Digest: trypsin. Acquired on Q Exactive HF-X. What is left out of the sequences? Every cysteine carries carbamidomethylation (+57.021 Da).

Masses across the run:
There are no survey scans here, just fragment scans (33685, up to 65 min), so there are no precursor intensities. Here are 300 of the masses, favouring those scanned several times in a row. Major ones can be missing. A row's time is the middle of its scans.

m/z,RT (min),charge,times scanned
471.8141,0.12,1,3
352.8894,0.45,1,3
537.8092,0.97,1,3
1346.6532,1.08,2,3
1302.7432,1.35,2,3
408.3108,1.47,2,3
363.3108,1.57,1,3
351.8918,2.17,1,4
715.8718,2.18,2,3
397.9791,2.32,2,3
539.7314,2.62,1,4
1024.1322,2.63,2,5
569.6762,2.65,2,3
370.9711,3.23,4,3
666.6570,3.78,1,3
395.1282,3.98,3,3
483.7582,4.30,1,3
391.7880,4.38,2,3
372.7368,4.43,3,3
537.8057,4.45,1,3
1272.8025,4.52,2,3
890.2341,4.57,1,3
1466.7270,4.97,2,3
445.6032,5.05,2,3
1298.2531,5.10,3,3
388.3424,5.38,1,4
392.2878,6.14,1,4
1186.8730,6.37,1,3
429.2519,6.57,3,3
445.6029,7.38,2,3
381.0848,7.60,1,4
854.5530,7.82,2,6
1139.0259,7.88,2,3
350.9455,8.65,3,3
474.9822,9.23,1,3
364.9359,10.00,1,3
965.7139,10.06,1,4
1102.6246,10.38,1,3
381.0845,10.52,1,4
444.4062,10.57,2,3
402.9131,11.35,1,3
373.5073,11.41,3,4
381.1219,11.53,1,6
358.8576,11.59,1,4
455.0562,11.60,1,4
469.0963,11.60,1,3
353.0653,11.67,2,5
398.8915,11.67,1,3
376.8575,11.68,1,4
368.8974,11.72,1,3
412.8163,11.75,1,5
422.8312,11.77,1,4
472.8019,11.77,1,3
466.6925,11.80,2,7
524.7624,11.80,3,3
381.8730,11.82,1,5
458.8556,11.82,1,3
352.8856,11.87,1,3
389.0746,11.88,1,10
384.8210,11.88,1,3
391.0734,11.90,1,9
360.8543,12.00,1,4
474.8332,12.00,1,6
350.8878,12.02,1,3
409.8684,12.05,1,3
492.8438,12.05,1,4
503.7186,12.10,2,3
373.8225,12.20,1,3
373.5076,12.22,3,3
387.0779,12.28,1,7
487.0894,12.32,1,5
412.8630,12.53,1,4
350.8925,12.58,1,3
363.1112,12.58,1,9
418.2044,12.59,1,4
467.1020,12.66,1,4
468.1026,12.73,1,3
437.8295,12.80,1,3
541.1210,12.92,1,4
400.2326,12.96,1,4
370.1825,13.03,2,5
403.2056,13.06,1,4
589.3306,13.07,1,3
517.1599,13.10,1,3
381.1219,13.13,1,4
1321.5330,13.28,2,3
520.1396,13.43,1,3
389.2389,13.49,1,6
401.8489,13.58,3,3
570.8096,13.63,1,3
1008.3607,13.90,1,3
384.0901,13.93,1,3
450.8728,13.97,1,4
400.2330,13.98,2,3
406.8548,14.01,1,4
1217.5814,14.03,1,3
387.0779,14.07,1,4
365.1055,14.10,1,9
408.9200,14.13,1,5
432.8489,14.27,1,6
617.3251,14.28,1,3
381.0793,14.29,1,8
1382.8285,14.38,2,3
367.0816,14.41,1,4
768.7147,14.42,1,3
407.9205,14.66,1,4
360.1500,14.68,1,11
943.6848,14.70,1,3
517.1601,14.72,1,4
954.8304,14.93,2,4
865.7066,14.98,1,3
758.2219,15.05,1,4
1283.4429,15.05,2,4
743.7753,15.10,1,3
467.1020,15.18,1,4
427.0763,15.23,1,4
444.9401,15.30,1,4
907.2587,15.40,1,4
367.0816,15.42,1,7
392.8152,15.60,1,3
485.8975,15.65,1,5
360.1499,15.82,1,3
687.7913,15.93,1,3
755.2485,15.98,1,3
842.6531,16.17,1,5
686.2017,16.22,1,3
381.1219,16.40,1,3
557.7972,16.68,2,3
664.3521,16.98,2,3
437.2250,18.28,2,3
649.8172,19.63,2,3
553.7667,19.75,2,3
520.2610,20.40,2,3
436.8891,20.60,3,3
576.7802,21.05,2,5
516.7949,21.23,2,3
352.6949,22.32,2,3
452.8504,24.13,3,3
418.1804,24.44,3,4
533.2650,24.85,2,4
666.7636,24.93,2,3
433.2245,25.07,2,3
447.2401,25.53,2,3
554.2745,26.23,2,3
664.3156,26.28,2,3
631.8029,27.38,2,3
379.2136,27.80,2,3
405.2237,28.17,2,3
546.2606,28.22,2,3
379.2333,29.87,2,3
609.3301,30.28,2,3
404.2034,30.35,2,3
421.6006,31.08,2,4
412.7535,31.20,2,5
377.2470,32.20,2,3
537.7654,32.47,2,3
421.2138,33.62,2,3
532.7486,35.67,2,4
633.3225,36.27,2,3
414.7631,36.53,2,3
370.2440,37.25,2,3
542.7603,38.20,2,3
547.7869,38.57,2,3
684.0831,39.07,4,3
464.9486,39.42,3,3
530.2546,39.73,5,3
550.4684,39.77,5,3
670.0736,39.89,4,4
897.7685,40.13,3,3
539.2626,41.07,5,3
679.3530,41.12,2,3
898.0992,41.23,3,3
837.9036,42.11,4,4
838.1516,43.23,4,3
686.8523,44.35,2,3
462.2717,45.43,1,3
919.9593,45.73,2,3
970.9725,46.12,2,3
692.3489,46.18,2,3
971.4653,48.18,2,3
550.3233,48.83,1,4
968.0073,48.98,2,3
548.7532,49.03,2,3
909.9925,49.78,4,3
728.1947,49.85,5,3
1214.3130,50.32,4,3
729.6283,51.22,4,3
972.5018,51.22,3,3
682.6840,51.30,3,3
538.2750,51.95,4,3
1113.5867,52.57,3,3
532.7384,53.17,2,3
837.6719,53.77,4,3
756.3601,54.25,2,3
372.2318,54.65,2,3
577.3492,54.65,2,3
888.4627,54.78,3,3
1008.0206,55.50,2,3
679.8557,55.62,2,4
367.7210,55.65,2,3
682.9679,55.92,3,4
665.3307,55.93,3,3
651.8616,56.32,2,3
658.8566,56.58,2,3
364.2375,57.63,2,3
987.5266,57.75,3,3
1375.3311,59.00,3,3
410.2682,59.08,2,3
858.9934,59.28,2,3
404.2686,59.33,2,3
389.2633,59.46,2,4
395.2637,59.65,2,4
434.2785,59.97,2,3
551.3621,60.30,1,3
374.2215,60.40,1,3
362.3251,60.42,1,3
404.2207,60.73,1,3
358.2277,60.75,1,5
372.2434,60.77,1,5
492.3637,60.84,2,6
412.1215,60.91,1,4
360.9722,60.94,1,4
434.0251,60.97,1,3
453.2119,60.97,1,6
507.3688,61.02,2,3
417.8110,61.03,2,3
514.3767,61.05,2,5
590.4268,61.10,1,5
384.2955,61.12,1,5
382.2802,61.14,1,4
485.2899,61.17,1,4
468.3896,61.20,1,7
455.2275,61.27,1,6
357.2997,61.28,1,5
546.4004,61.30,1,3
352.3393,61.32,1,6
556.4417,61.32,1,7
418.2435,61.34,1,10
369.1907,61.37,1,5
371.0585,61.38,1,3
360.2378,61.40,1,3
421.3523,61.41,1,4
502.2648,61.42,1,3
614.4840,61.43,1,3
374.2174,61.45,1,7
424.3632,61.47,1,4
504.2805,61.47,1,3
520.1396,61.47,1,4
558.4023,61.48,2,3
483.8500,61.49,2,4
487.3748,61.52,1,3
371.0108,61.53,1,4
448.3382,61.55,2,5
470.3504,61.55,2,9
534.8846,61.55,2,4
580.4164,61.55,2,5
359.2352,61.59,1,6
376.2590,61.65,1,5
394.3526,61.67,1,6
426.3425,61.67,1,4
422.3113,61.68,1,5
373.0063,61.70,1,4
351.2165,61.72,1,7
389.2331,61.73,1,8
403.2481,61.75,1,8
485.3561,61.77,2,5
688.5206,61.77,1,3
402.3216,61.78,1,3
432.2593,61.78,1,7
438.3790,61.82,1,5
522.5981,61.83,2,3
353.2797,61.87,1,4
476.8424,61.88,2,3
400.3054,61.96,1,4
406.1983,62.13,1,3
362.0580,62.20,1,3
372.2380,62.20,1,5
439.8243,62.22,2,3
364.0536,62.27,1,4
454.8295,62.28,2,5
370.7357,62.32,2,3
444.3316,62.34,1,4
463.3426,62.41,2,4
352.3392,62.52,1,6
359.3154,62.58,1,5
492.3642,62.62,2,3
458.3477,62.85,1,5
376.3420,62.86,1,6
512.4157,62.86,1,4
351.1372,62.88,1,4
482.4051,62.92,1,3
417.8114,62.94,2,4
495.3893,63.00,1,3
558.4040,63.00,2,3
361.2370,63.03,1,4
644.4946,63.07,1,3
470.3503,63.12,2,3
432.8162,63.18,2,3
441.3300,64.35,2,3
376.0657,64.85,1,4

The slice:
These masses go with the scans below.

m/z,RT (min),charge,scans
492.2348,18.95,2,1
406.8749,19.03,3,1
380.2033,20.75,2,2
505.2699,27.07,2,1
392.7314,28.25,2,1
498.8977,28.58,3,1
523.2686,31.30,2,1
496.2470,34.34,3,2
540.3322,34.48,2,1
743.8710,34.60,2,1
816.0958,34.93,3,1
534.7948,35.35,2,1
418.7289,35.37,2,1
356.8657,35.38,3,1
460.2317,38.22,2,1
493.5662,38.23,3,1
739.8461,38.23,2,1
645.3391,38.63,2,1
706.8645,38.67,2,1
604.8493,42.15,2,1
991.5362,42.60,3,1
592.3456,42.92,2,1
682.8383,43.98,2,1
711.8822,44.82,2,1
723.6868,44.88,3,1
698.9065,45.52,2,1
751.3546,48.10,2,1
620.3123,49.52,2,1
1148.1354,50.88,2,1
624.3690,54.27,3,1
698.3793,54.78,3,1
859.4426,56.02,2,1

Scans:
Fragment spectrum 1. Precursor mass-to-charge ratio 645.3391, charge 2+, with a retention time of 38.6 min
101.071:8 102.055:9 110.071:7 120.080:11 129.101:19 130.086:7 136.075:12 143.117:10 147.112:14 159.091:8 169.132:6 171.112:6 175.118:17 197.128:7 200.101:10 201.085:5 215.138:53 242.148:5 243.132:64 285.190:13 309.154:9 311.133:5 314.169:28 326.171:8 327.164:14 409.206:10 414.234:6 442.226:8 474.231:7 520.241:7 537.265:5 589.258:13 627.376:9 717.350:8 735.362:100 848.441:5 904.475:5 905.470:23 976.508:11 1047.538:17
Match: LEAAGIPTQFDK
Reliability: 99%
Assignments:
ion	m/z
imm(Q)	101.07
imm(E)	102.06
imm(F)	120.08
y1-H2O	129.10
y1-NH3	130.09
int(GI-CO)	143.12
y1	147.11
int(GI)	171.11
int(AAG)	200.10
int(EA)	201.09
a2	215.14
int(AGI)	242.15
b2	243.13
int(PTQ-H2O)	309.15
b3	314.17
int(PTQ)	327.16
y3	409.21
a5	414.23
b5	442.23
int(PTQF)	474.23
y4-NH3	520.24
y4	537.27
int(PTQFD)	589.26
y6-H2O	717.35
y6	735.36
y7	848.44
y8	905.47
y9	976.51
y10	1047.54

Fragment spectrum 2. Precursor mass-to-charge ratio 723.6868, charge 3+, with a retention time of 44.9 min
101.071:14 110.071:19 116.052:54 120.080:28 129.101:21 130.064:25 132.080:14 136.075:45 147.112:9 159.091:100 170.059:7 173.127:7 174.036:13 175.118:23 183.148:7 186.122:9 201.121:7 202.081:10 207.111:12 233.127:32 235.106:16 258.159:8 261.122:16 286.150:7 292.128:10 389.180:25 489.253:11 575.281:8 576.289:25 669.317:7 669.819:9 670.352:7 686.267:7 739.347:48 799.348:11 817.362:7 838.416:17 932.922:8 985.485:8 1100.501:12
Match: WSNGKPVTAQDFVYSWQR
Reliability: 90%
Assignments:
ion	m/z
imm(Q)	101.07
imm(F)	120.08
imm(Y)	136.08
imm(W)	159.09
int(VT-CO)	173.13
y1	175.12
int(GK)	186.12
int(VT)	201.12
int(SN)	202.08
y2-NH3	286.15
y3	489.25
y4	576.29
y5	739.35
y6	838.42
y7	985.49
y8	1100.50

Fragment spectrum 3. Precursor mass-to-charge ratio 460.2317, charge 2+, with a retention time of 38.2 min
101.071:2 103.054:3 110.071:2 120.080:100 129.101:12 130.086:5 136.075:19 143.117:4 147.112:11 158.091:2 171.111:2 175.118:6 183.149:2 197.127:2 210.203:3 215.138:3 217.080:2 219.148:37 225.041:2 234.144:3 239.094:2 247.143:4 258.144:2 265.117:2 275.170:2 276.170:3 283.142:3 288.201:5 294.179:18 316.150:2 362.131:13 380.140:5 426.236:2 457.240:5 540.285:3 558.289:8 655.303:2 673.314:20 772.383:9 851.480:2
Match: FVDTYFK
Reliability: 99%
Assignments:
ion	m/z
imm(F)	120.08
y1-H2O	129.10
y1-NH3	130.09
imm(Y)	136.08
y1	147.11
int(DT)	217.08
a2	219.15
b2	247.14
int(TY)	265.12
y2-H2O	276.17
y2	294.18
int(VDT)	316.15
int(DTY-H2O)	362.13
int(DTY)	380.14
y3	457.24
y4	558.29
y5-H2O	655.30
y5	673.31
y6	772.38

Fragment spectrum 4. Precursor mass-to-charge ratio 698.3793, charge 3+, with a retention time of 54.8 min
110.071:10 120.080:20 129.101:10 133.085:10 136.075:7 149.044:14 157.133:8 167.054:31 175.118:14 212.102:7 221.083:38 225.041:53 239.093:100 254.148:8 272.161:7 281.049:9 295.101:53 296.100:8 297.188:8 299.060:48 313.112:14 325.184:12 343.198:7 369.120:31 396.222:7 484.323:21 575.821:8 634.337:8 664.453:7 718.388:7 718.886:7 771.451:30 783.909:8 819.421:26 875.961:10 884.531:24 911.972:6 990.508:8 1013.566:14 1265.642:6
Match: LGTALAMAVDHEIGMVPLVR
Reliability: 99%
Assignments:
ion	m/z
imm(H)	110.07
y1	175.12
b3-H2O	254.15
b3	272.16
b4-H2O	325.18
b4	343.20
y4	484.32
y10++	575.82
y13++	718.39
y13++ isotope	718.89
y7	771.45
y14++	783.91
y15++	819.42
y16++	875.96
y8	884.53
y19++	990.51
y9	1013.57
y11	1265.64

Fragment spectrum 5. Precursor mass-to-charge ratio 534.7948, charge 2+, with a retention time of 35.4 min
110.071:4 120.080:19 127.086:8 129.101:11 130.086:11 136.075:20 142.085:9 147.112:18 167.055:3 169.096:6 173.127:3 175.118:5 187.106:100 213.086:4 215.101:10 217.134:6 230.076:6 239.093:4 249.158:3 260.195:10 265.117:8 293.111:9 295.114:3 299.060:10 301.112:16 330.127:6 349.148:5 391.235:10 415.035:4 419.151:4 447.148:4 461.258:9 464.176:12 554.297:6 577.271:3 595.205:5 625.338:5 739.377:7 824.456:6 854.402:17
Match: FPDLNHVVK
Reliability: 90%
Assignments:
ion	m/z
imm(H)	110.07
imm(F)	120.08
y1-H2O	129.10
y1-NH3	130.09
y1	147.11
a2	217.13
y8++	461.26
y7	824.46
Further peaks fit a co-eluting peptide: DVDNAYMIK (2+, m/z 534.76): b2 215.10, y2 260.20, b3 330.13, y3 391.24, y4 554.30, y5 625.34, y6 739.38, y7 854.40

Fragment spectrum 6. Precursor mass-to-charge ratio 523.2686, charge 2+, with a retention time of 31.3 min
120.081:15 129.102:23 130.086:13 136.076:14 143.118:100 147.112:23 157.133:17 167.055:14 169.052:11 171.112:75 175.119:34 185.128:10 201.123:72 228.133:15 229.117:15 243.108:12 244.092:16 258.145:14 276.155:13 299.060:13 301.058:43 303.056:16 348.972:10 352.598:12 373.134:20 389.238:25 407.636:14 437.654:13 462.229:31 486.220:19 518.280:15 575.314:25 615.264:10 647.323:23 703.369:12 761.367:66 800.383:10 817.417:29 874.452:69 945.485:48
Match: DINQLTADR
Reliability: 99%
Assignments:
ion	m/z
y1	175.12
a2	201.12
b2	229.12
y4	462.23
y5	575.31
y6	703.37
y7-NH3	800.38
y7	817.42

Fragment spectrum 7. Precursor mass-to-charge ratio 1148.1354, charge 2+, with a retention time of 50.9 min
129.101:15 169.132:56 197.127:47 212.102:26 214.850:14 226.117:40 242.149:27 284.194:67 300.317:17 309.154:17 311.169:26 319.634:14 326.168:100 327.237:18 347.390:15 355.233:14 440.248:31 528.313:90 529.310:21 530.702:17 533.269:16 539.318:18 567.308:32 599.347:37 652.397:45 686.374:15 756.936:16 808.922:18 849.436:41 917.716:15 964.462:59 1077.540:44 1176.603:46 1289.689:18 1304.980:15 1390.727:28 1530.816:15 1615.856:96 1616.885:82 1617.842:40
Match: LGIAPVEPQTIVIDYSAPNVAK
Reliability: 99%
Assignments:
ion	m/z
y1-H2O	129.10
int(GIA)	242.15
b3	284.19
int(PNV)	311.17
int(PVE)	326.17
a4	327.24
b4	355.23
int(PQTI)	440.25
y5	528.31
y6	599.35
int(PQTIVI)	652.40
y7	686.37
y8	849.44
y9	964.46
y10	1077.54
y11	1176.60
y12	1289.69
y13	1390.73
y15	1615.86

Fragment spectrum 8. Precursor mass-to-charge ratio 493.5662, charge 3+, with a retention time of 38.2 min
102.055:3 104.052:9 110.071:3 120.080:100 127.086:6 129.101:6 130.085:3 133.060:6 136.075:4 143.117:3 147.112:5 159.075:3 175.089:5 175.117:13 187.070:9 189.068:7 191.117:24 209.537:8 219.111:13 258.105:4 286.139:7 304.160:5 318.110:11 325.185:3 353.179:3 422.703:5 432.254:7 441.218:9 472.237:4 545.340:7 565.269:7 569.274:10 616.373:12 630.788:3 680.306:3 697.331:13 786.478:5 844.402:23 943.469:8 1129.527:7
Match: FAMGEVFQQHER
Reliability: 99%
Assignments:
ion	m/z
imm(E)	102.06
imm(M)	104.05
imm(H)	110.07
imm(F)	120.08
int(GE-CO)	159.08
y1	175.12
int(GE)	187.07
int(MG)	189.07
a2	191.12
b2	219.11
int(GEV)	286.14
y2	304.16
int(MGE)	318.11
y6++	422.70
y3	441.22
y7++	472.24
y9++	565.27
y4	569.27
y10++	630.79
y5-NH3	680.31
y5	697.33
y6	844.40
y7	943.47
y9	1129.53

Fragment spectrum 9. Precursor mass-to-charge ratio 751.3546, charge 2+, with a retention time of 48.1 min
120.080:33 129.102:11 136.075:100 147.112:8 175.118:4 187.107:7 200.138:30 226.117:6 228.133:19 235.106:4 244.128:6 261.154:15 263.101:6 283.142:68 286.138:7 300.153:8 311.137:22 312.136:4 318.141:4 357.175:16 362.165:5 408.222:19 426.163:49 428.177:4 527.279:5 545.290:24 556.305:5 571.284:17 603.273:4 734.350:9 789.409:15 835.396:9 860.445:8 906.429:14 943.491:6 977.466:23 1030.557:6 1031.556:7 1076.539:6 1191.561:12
Match: YFDVAATYYFNK
Reliability: 99%
Assignments:
ion	m/z
imm(F)	120.08
y1-H2O	129.10
imm(Y)	136.08
y1	147.11
int(FD-CO)	235.11
y2-NH3	244.13
y2	261.15
int(FD)	263.10
a2	283.14
int(DVA)	286.14
b2	311.14
int(DVAA)	357.18
y3	408.22
b3	426.16
int(TYY)	428.18
y4	571.28
y5	734.35
y6	835.40
y7	906.43
y8	977.47
y9	1076.54
y10	1191.56

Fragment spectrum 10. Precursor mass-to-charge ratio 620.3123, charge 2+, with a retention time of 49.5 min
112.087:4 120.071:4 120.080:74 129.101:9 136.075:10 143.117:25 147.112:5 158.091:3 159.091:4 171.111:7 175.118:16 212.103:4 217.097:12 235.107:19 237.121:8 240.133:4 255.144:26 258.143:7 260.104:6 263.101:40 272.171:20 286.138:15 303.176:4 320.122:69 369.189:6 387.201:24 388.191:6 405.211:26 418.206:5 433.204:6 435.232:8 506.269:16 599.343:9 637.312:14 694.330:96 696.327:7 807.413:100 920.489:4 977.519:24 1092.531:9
Match: none found

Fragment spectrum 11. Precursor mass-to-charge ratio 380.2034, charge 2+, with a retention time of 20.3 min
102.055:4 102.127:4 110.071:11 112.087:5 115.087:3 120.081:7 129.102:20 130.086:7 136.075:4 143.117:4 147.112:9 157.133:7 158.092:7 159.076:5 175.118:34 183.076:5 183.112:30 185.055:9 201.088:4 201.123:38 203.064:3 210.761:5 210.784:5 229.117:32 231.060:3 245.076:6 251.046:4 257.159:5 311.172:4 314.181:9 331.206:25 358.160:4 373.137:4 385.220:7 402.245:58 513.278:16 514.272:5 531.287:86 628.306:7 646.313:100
Match: LDEAGVR
Reliability: 99%
Assignments:
ion	m/z
imm(E)	102.06
imm(R-NH3)	112.09
y1-NH3	158.09
y1	175.12
int(EA-H2O)	183.08
int(EA)	201.09
a2	201.12
b2	229.12
int(DE)	245.08
y2-NH3	257.16
y3-NH3	314.18
y3	331.21
b3	358.16
int(DEAG)	373.14
y4-NH3	385.22
y4	402.25
y5-H2O	513.28
y5	531.29
y6-H2O	628.31
y6	646.31

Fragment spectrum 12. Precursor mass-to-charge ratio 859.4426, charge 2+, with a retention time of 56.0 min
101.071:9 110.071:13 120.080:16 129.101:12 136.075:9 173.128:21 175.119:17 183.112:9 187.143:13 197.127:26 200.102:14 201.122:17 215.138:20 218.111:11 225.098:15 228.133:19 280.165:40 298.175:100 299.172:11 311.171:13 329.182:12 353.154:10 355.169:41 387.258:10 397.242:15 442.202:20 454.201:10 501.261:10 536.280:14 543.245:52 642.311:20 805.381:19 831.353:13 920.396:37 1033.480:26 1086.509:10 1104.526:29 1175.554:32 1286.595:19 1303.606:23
Match: ITTVQAAIDYVTSHQA
Reliability: 99%
Assignments:
ion	m/z
imm(Q)	101.07
imm(H)	110.07
imm(Y)	136.08
int(TV-CO)	173.13
int(TV-H2O)	183.11
a2	187.14
b2-H2O	197.13
y2-H2O	200.10
int(TV)	201.12
b2	215.14
y2	218.11
int(SH)	225.10
int(VQ)	228.13
b3-H2O	298.18
int(SHQ)	353.15
y3	355.17
b4-H2O	397.24
y4	442.20
int(TSHQ)	454.20
y5	543.25
y6	642.31
y7	805.38
y8	920.40
y9	1033.48
y10-H2O	1086.51
y10	1104.53
y11	1175.55
y12-NH3	1286.60
y12	1303.61

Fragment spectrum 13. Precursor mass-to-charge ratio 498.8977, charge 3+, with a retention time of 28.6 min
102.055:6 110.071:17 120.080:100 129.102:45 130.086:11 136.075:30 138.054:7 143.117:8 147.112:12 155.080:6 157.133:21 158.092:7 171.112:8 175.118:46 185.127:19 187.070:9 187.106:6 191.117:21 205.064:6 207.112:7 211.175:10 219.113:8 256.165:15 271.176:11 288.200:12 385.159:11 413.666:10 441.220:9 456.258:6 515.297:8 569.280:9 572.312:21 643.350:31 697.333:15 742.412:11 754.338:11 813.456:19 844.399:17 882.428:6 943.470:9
Relative to scan 8, this peptide measures about 15.99 Da heavier. The peaks in common include that scan's b2, y1, y3, y4, y5, y6 and y7.
Match: FAM[+15.9949]GEVFQQHER
Reliability: 99%
Assignments:
ion	m/z
imm(E)	102.06
imm(H)	110.07
imm(F)	120.08
y1-NH3	158.09
y1	175.12
int(GE)	187.07
a2	191.12
int(M[+15.9949]G)	205.06
b2	219.11
y3	441.22
y4	569.28
y5	697.33
y6	844.40
y7	943.47

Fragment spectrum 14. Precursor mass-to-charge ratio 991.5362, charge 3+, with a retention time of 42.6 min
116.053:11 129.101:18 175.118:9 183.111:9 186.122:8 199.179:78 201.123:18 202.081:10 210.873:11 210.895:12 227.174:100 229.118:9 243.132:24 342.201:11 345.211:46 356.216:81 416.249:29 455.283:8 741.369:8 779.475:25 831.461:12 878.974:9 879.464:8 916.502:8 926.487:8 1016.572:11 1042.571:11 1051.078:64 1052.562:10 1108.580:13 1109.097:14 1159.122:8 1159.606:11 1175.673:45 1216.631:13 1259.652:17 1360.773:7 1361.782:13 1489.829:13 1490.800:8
Match: ILEVSNTDPTATQLEGKPLADHLLAPTK
Reliability: 90%
Assignments:
ion	m/z
y1-H2O	129.10
int(GK)	186.12
a2	199.18
int(EV-CO)	201.12
int(SN)	202.08
b2	227.17
int(EV)	229.12
int(LE)	243.13
int(LEV)	342.20
y3	345.21
b3	356.22
y4	416.25
b4	455.28
y7	779.48
y17++	916.50
y20-NH3++	1042.57
y20++	1051.08
y21++	1108.58
y22++	1159.12
y11	1175.67
y24++	1259.65
y13	1360.77
y14	1489.83

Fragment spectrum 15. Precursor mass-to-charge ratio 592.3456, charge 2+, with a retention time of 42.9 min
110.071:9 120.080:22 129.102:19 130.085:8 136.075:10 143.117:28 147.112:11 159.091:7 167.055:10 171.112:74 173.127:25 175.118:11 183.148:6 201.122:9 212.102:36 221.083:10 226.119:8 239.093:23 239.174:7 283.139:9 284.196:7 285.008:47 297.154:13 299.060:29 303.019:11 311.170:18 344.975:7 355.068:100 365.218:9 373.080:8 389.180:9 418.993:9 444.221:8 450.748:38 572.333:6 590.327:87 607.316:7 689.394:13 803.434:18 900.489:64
Match: VALPNVPQAFK
Reliability: 99%
Assignments:
ion	m/z
imm(F)	120.08
y1-H2O	129.10
y1-NH3	130.09
a2	143.12
y1	147.11
b2	171.11
int(PN)	212.10
int(PQ)	226.12
b3	284.20
int(PQA)	297.15
int(PNV)	311.17
y3	365.22
int(PQAF)	444.22
y8++	450.75
y5	590.33
int(PNVPQA)	607.32
y6	689.39
y7	803.43
y8	900.49

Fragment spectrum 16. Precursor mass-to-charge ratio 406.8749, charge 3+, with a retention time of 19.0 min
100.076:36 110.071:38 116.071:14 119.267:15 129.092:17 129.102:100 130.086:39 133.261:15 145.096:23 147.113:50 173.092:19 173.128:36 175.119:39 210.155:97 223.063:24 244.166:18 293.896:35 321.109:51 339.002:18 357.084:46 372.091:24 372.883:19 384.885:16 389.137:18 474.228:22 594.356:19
Match: unknown

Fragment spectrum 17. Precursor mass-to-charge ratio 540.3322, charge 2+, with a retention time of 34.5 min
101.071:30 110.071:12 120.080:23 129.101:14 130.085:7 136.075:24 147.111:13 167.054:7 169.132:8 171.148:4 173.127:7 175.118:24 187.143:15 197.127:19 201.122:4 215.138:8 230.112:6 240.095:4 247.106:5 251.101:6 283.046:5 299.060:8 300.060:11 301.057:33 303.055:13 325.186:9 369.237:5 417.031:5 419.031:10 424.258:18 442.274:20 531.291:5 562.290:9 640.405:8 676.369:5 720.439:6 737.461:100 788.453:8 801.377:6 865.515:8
Match: ITQPVVGPLR
Reliability: 99%
Assignments:
ion	m/z
imm(Q)	101.07
y1	175.12
a2	187.14
b2-H2O	197.13
b2	215.14
int(TQ)	230.11
b3-H2O	325.19
y7++	369.24
y4	442.27
y6	640.41
y7-NH3	720.44
y7	737.46
y8	865.52

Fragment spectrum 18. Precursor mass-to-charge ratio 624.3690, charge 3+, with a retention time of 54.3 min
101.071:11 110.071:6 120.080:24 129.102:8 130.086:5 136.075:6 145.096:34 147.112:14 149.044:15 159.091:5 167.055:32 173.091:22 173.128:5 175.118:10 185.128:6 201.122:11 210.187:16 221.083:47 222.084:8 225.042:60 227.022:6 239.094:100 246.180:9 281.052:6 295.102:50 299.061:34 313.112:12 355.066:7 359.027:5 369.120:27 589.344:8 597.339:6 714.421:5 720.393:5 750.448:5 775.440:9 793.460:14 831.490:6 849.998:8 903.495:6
Match: TAISALWRPALVQAFVK
Reliability: 90%
Assignments:
ion	m/z
imm(Q)	101.07
imm(F)	120.08
y1-H2O	129.10
y1-NH3	130.09
a2	145.10
y1	147.11
imm(W)	159.09
b2	173.09
y2	246.18
y12++	714.42
y14++	793.46
y15++	850.00

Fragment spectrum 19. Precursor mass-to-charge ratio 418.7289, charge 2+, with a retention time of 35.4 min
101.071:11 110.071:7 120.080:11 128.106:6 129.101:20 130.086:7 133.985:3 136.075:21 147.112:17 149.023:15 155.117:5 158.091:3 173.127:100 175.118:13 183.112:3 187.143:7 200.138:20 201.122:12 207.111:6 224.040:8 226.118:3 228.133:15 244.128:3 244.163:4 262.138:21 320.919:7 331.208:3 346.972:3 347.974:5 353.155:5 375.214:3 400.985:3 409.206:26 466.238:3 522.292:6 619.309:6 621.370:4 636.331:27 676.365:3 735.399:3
Match: TVNIFDK
Reliability: 99%
Assignments:
ion	m/z
imm(F)	120.08
y1-H2O	129.10
y1-NH3	130.09
y1	147.11
a2	173.13
b2-H2O	183.11
int(NI-CO)	200.14
b2	201.12
int(NI)	228.13
y2-H2O	244.13
y2	262.14
y3	409.21
y4	522.29
y5-NH3	619.31
y5	636.33
y6	735.40

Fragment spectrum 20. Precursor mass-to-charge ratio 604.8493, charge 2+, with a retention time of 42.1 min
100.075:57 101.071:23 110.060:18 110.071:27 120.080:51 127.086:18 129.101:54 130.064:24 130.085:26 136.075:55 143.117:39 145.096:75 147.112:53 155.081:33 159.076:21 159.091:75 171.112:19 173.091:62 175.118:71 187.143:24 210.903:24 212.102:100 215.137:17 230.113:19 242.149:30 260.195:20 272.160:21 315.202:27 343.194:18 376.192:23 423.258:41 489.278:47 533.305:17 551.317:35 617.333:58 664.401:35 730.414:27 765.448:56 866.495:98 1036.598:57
Match: ATGLTTLQYLK
Reliability: 99%
Assignments:
ion	m/z
imm(Q)	101.07
y1-H2O	129.10
y1-NH3	130.09
imm(Y)	136.08
int(GL-CO)	143.12
a2	145.10
y1	147.11
b2-H2O	155.08
int(TG)	159.08
int(GL)	171.11
b2	173.09
int(LT-CO)	187.14
b3-H2O	212.10
int(LT)	215.14
b3	230.11
int(LQ)	242.15
y2	260.20
int(TGL)	272.16
a4	315.20
b4	343.19
y3	423.26
y4-H2O	533.31
y4	551.32
y5	664.40
y6	765.45
y7	866.50
y9	1036.60

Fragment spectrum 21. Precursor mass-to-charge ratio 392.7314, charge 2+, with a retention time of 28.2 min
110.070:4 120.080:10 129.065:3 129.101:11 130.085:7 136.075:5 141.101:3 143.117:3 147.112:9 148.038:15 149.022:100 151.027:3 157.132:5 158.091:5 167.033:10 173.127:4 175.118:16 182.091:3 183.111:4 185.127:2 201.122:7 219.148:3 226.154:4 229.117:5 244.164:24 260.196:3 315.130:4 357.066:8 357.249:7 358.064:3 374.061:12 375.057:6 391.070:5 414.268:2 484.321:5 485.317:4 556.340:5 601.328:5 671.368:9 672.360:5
Match: IDAAGLPK
Reliability: 99%
Assignments:
ion	m/z
y1-H2O	129.10
y1-NH3	130.09
y1	147.11
a2	201.12
y2-H2O	226.15
b2	229.12
y2	244.16
int(DAAG)	315.13
y3	357.25
y4	414.27
y6	556.34
y7	671.37

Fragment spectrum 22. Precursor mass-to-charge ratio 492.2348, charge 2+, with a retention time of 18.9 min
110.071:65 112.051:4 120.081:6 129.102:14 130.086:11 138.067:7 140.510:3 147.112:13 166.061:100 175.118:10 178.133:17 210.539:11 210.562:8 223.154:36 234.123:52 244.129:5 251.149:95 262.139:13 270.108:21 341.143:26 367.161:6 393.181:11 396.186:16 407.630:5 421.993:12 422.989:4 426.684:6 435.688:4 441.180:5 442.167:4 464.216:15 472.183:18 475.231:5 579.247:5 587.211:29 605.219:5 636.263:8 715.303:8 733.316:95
Match: IHPGDAMDK
Reliability: 99%
Assignments:
ion	m/z
imm(H)	110.07
y1-H2O	129.10
y1-NH3	130.09
y1	147.11
a2	223.15
y2-H2O	244.13
b2	251.15
y2	262.14
int(PGD)	270.11
int(PGDA)	341.14
y7++	367.16
y3	393.18
y8-H2O++	426.68
y8++	435.69
y4	464.22
int(PGDAM)	472.18
y5	579.25
int(PGDAMD)	587.21
y6	636.26
y7-H2O	715.30
y7	733.32

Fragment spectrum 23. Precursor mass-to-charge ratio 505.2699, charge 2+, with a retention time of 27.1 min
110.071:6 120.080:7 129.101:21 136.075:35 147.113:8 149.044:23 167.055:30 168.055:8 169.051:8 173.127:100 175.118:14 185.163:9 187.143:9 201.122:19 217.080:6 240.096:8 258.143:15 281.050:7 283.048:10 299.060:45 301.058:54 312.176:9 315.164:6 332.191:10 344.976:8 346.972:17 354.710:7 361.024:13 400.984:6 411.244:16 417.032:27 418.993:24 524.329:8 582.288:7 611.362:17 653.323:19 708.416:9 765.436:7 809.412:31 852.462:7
Match: SIGVASYNAK
Reliability: 99%
Assignments:
ion	m/z
y1-H2O	129.10
imm(Y)	136.08
y1	147.11
a2	173.13
b2	201.12
b3	258.14
y3-NH3	315.16
y3	332.19
y5	582.29
y6	653.32
y8	809.41

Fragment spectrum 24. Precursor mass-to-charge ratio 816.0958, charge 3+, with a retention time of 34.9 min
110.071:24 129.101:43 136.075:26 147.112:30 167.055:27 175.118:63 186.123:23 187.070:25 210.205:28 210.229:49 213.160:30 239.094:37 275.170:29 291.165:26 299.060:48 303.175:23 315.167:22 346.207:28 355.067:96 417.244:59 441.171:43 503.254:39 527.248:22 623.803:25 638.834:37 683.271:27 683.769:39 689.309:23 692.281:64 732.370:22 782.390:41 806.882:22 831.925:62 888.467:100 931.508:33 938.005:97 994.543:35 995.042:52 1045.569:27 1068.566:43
Match: ADGNTLVIVTADHAHSSQIVAAGAK
Reliability: 99%
Assignments:
ion	m/z
imm(H)	110.07
y1-H2O	129.10
y1	147.11
b2	187.07
int(LV)	213.16
y3	275.17
y4	346.21
y5	417.24
b5-H2O	441.17
y13++	638.83
y16++	782.39
y17++	831.93
y18++	888.47
y10	931.51
y19++	938.01
y20++	994.54
y20++ isotope	995.04
y11	1068.57

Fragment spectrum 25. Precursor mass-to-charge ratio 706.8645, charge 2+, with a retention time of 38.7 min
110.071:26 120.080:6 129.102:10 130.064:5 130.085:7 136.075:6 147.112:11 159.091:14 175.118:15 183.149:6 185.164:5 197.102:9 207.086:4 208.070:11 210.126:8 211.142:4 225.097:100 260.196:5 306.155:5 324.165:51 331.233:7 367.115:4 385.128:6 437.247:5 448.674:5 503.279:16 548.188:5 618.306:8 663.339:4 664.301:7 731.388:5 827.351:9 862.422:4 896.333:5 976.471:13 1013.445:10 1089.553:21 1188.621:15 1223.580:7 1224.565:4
Match: SHVINMLDGDALK
Reliability: 99%
Assignments:
ion	m/z
imm(H)	110.07
y1-H2O	129.10
y1-NH3	130.09
y1	147.11
a2	197.10
b2-H2O	207.09
b2	225.10
y2	260.20
b3-H2O	306.16
b3	324.17
y3	331.23
b4	437.25
y5	503.28
y6	618.31
y12++	663.34
y7	731.39
y8	862.42
y9	976.47
y10	1089.55
y11	1188.62
Further peaks fit a co-eluting peptide: CSHYPNHPLWYTLCDR (3+, m/z 706.98): y1 175.12, b3 385.13, b4 548.19, y5 664.30, y7 1013.45, y9 1223.58

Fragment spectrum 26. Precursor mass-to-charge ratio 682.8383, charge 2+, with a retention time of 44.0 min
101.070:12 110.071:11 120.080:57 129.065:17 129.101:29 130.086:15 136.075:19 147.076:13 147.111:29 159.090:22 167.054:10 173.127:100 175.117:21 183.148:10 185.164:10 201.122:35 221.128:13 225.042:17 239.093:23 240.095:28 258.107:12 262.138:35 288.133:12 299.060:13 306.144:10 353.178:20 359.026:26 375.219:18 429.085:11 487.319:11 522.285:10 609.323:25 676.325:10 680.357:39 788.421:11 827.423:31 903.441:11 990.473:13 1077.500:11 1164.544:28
Match: SLSSSDWDALGVK
Reliability: 99%
Assignments:
ion	m/z
y1-H2O	129.10
y1-NH3	130.09
y1	147.11
imm(W)	159.09
a2	173.13
b2	201.12
y5	487.32
y7	788.42
y8	903.44
y9	990.47
y10	1077.50
y11	1164.54

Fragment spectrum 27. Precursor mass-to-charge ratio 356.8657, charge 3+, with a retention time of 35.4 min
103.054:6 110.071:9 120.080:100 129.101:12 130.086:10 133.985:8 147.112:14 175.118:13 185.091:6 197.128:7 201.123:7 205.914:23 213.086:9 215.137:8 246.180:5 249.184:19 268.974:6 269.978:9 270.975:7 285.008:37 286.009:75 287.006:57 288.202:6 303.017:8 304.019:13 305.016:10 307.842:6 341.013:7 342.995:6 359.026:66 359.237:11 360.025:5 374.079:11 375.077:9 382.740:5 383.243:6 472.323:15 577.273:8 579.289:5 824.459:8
Match: FPDLNHVVK
Reliability: 90%
Assignments:
ion	m/z
imm(H)	110.07
imm(F)	120.08
y1-H2O	129.10
y1-NH3	130.09
y1	147.11
y2	246.18
y8+++	307.84
int(PDLNH)	577.27
y7	824.46

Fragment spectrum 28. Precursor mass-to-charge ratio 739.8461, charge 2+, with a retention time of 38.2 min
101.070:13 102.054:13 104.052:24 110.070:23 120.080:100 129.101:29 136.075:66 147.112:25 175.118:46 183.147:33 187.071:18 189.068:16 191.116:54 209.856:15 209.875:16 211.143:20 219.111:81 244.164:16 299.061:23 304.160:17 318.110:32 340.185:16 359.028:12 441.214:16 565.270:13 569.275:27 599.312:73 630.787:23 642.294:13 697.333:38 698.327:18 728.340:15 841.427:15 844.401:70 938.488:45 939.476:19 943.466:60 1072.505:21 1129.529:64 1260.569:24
The same neutral mass as scan 8, at another charge and at about the same time. Shared peaks include that scan's y3, y4, y5, y6, y7, y9, y9++ and y10++.
Match: FAMGEVFQQHER
Reliability: 99%
Assignments:
ion	m/z
imm(Q)	101.07
imm(E)	102.05
imm(M)	104.05
imm(H)	110.07
imm(F)	120.08
y1	175.12
int(GE)	187.07
int(MG)	189.07
a2	191.12
b2	219.11
y2	304.16
int(MGE)	318.11
y3	441.21
y9++	565.27
y4	569.28
y10++	630.79
y5	697.33
y6	844.40
y7	943.47
y8	1072.51
y9	1129.53
y10	1260.57

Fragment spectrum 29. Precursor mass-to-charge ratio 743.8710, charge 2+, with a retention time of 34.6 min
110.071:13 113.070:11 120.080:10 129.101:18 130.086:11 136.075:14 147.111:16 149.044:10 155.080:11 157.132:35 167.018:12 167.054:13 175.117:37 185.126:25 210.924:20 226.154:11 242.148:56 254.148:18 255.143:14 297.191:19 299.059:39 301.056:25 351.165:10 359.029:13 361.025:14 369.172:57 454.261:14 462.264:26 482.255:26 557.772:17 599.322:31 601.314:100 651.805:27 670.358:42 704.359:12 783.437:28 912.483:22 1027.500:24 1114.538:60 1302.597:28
Match: ALGMSDELAHSSIR
Reliability: 99%
Assignments:
ion	m/z
imm(H)	110.07
a2	157.13
y1	175.12
b2	185.13
b3	242.15
y4	462.26
y10++	557.77
y5	599.32
y12++	651.81
y6	670.36
y7	783.44
y8	912.48
y9	1027.50
y10	1114.54
y12	1302.60

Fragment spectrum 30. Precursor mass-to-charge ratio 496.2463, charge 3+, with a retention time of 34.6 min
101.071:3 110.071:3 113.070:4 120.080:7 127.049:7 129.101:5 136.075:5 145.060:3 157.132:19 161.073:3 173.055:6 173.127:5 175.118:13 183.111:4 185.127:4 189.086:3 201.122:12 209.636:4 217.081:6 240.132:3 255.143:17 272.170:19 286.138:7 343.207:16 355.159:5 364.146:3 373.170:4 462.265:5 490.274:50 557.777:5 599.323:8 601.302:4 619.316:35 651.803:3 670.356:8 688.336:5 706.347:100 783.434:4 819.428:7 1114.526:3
Same neutral mass as scan 29, at another charge and at about the same time. Recurring here: that scan's y1, y4, y5, y6, y7, y10, y10++ and y12++.
Match: ALGMSDELAHSSIR
Reliability: 90%
Assignments:
ion	m/z
imm(H)	110.07
a2	157.13
y1	175.12
b2	185.13
y4	462.27
y10++	557.78
y5	599.32
y12++	651.80
y6	670.36
y7	783.43
y10	1114.53

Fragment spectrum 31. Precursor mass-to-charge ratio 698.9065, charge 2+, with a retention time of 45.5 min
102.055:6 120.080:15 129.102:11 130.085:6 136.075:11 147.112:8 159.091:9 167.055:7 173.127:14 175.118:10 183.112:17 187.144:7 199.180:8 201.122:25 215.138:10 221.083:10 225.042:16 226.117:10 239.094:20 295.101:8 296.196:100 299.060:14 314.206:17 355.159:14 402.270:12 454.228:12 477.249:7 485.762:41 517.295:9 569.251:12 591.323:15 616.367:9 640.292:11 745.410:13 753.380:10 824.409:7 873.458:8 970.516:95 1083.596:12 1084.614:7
Match: VTILPQEVDALAK
Reliability: 99%
Assignments:
ion	m/z
imm(E)	102.06
y1-H2O	129.10
y1-NH3	130.09
y1	147.11
a2	173.13
b2-H2O	183.11
int(TI-CO)	187.14
b2	201.12
int(TI)	215.14
int(PQ)	226.12
b3-H2O	296.20
b3	314.21
int(PQE)	355.16
y4	402.27
int(PQEV)	454.23
y9-NH3++	477.25
y9++	485.76
y5	517.30
int(PQEVD)	569.25
y6	616.37
int(PQEVDA)	640.29
y7	745.41
y8	873.46
y9	970.52
y10	1083.60

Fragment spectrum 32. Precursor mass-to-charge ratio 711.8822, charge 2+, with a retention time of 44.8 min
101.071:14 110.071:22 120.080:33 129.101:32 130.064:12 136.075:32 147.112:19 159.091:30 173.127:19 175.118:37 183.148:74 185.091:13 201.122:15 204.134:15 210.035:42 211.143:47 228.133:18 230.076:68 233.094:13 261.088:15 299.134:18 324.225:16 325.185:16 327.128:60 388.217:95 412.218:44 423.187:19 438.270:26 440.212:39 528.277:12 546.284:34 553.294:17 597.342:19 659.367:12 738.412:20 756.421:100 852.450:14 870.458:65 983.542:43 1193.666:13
Match: DNPLLNPLGTPSGK
Reliability: 99%
Assignments:
ion	m/z
y1-H2O	129.10
y1	147.11
int(PL-CO)	183.15
int(PS)	185.09
y2	204.13
int(PL)	211.14
int(LN)	228.13
b2	230.08
a3	299.13
int(PLL)	324.23
int(NPL)	325.19
b3	327.13
y4	388.22
a4	412.22
b4-NH3	423.19
int(NPLL)	438.27
b4	440.21
y6-H2O	528.28
y6	546.28
b5	553.29
y12++	597.34
y7	659.37
y8-H2O	738.41
y8	756.42
y9-H2O	852.45
y9	870.46
y10	983.54

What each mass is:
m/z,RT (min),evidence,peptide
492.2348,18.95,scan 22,IHPGDAMDK
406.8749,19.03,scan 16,unknown
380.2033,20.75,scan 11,LDEAGVR
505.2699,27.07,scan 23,SIGVASYNAK
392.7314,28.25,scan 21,IDAAGLPK
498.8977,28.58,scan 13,FAM[+15.9949]GEVFQQHER
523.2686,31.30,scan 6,DINQLTADR
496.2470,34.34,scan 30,ALGMSDELAHSSIR
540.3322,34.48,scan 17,ITQPVVGPLR
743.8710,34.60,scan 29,ALGMSDELAHSSIR
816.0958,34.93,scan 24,ADGNTLVIVTADHAHSSQIVAAGAK
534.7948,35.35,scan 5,FPDLNHVVK
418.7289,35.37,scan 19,TVNIFDK
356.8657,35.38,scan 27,FPDLNHVVK
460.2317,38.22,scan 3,FVDTYFK
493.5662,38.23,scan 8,FAMGEVFQQHER
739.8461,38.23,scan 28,FAMGEVFQQHER
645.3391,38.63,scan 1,LEAAGIPTQFDK
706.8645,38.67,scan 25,SHVINMLDGDALK
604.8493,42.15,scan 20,ATGLTTLQYLK
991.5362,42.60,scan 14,ILEVSNTDPTATQLEGKPLADHLLAPTK
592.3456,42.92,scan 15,VALPNVPQAFK
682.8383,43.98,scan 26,SLSSSDWDALGVK
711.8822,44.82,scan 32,DNPLLNPLGTPSGK
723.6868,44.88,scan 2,WSNGKPVTAQDFVYSWQR
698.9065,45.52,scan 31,VTILPQEVDALAK
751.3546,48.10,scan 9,YFDVAATYYFNK
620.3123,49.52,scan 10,unknown
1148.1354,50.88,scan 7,LGIAPVEPQTIVIDYSAPNVAK
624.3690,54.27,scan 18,TAISALWRPALVQAFVK
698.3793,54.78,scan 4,LGTALAMAVDHEIGMVPLVR
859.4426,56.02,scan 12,ITTVQAAIDYVTSHQA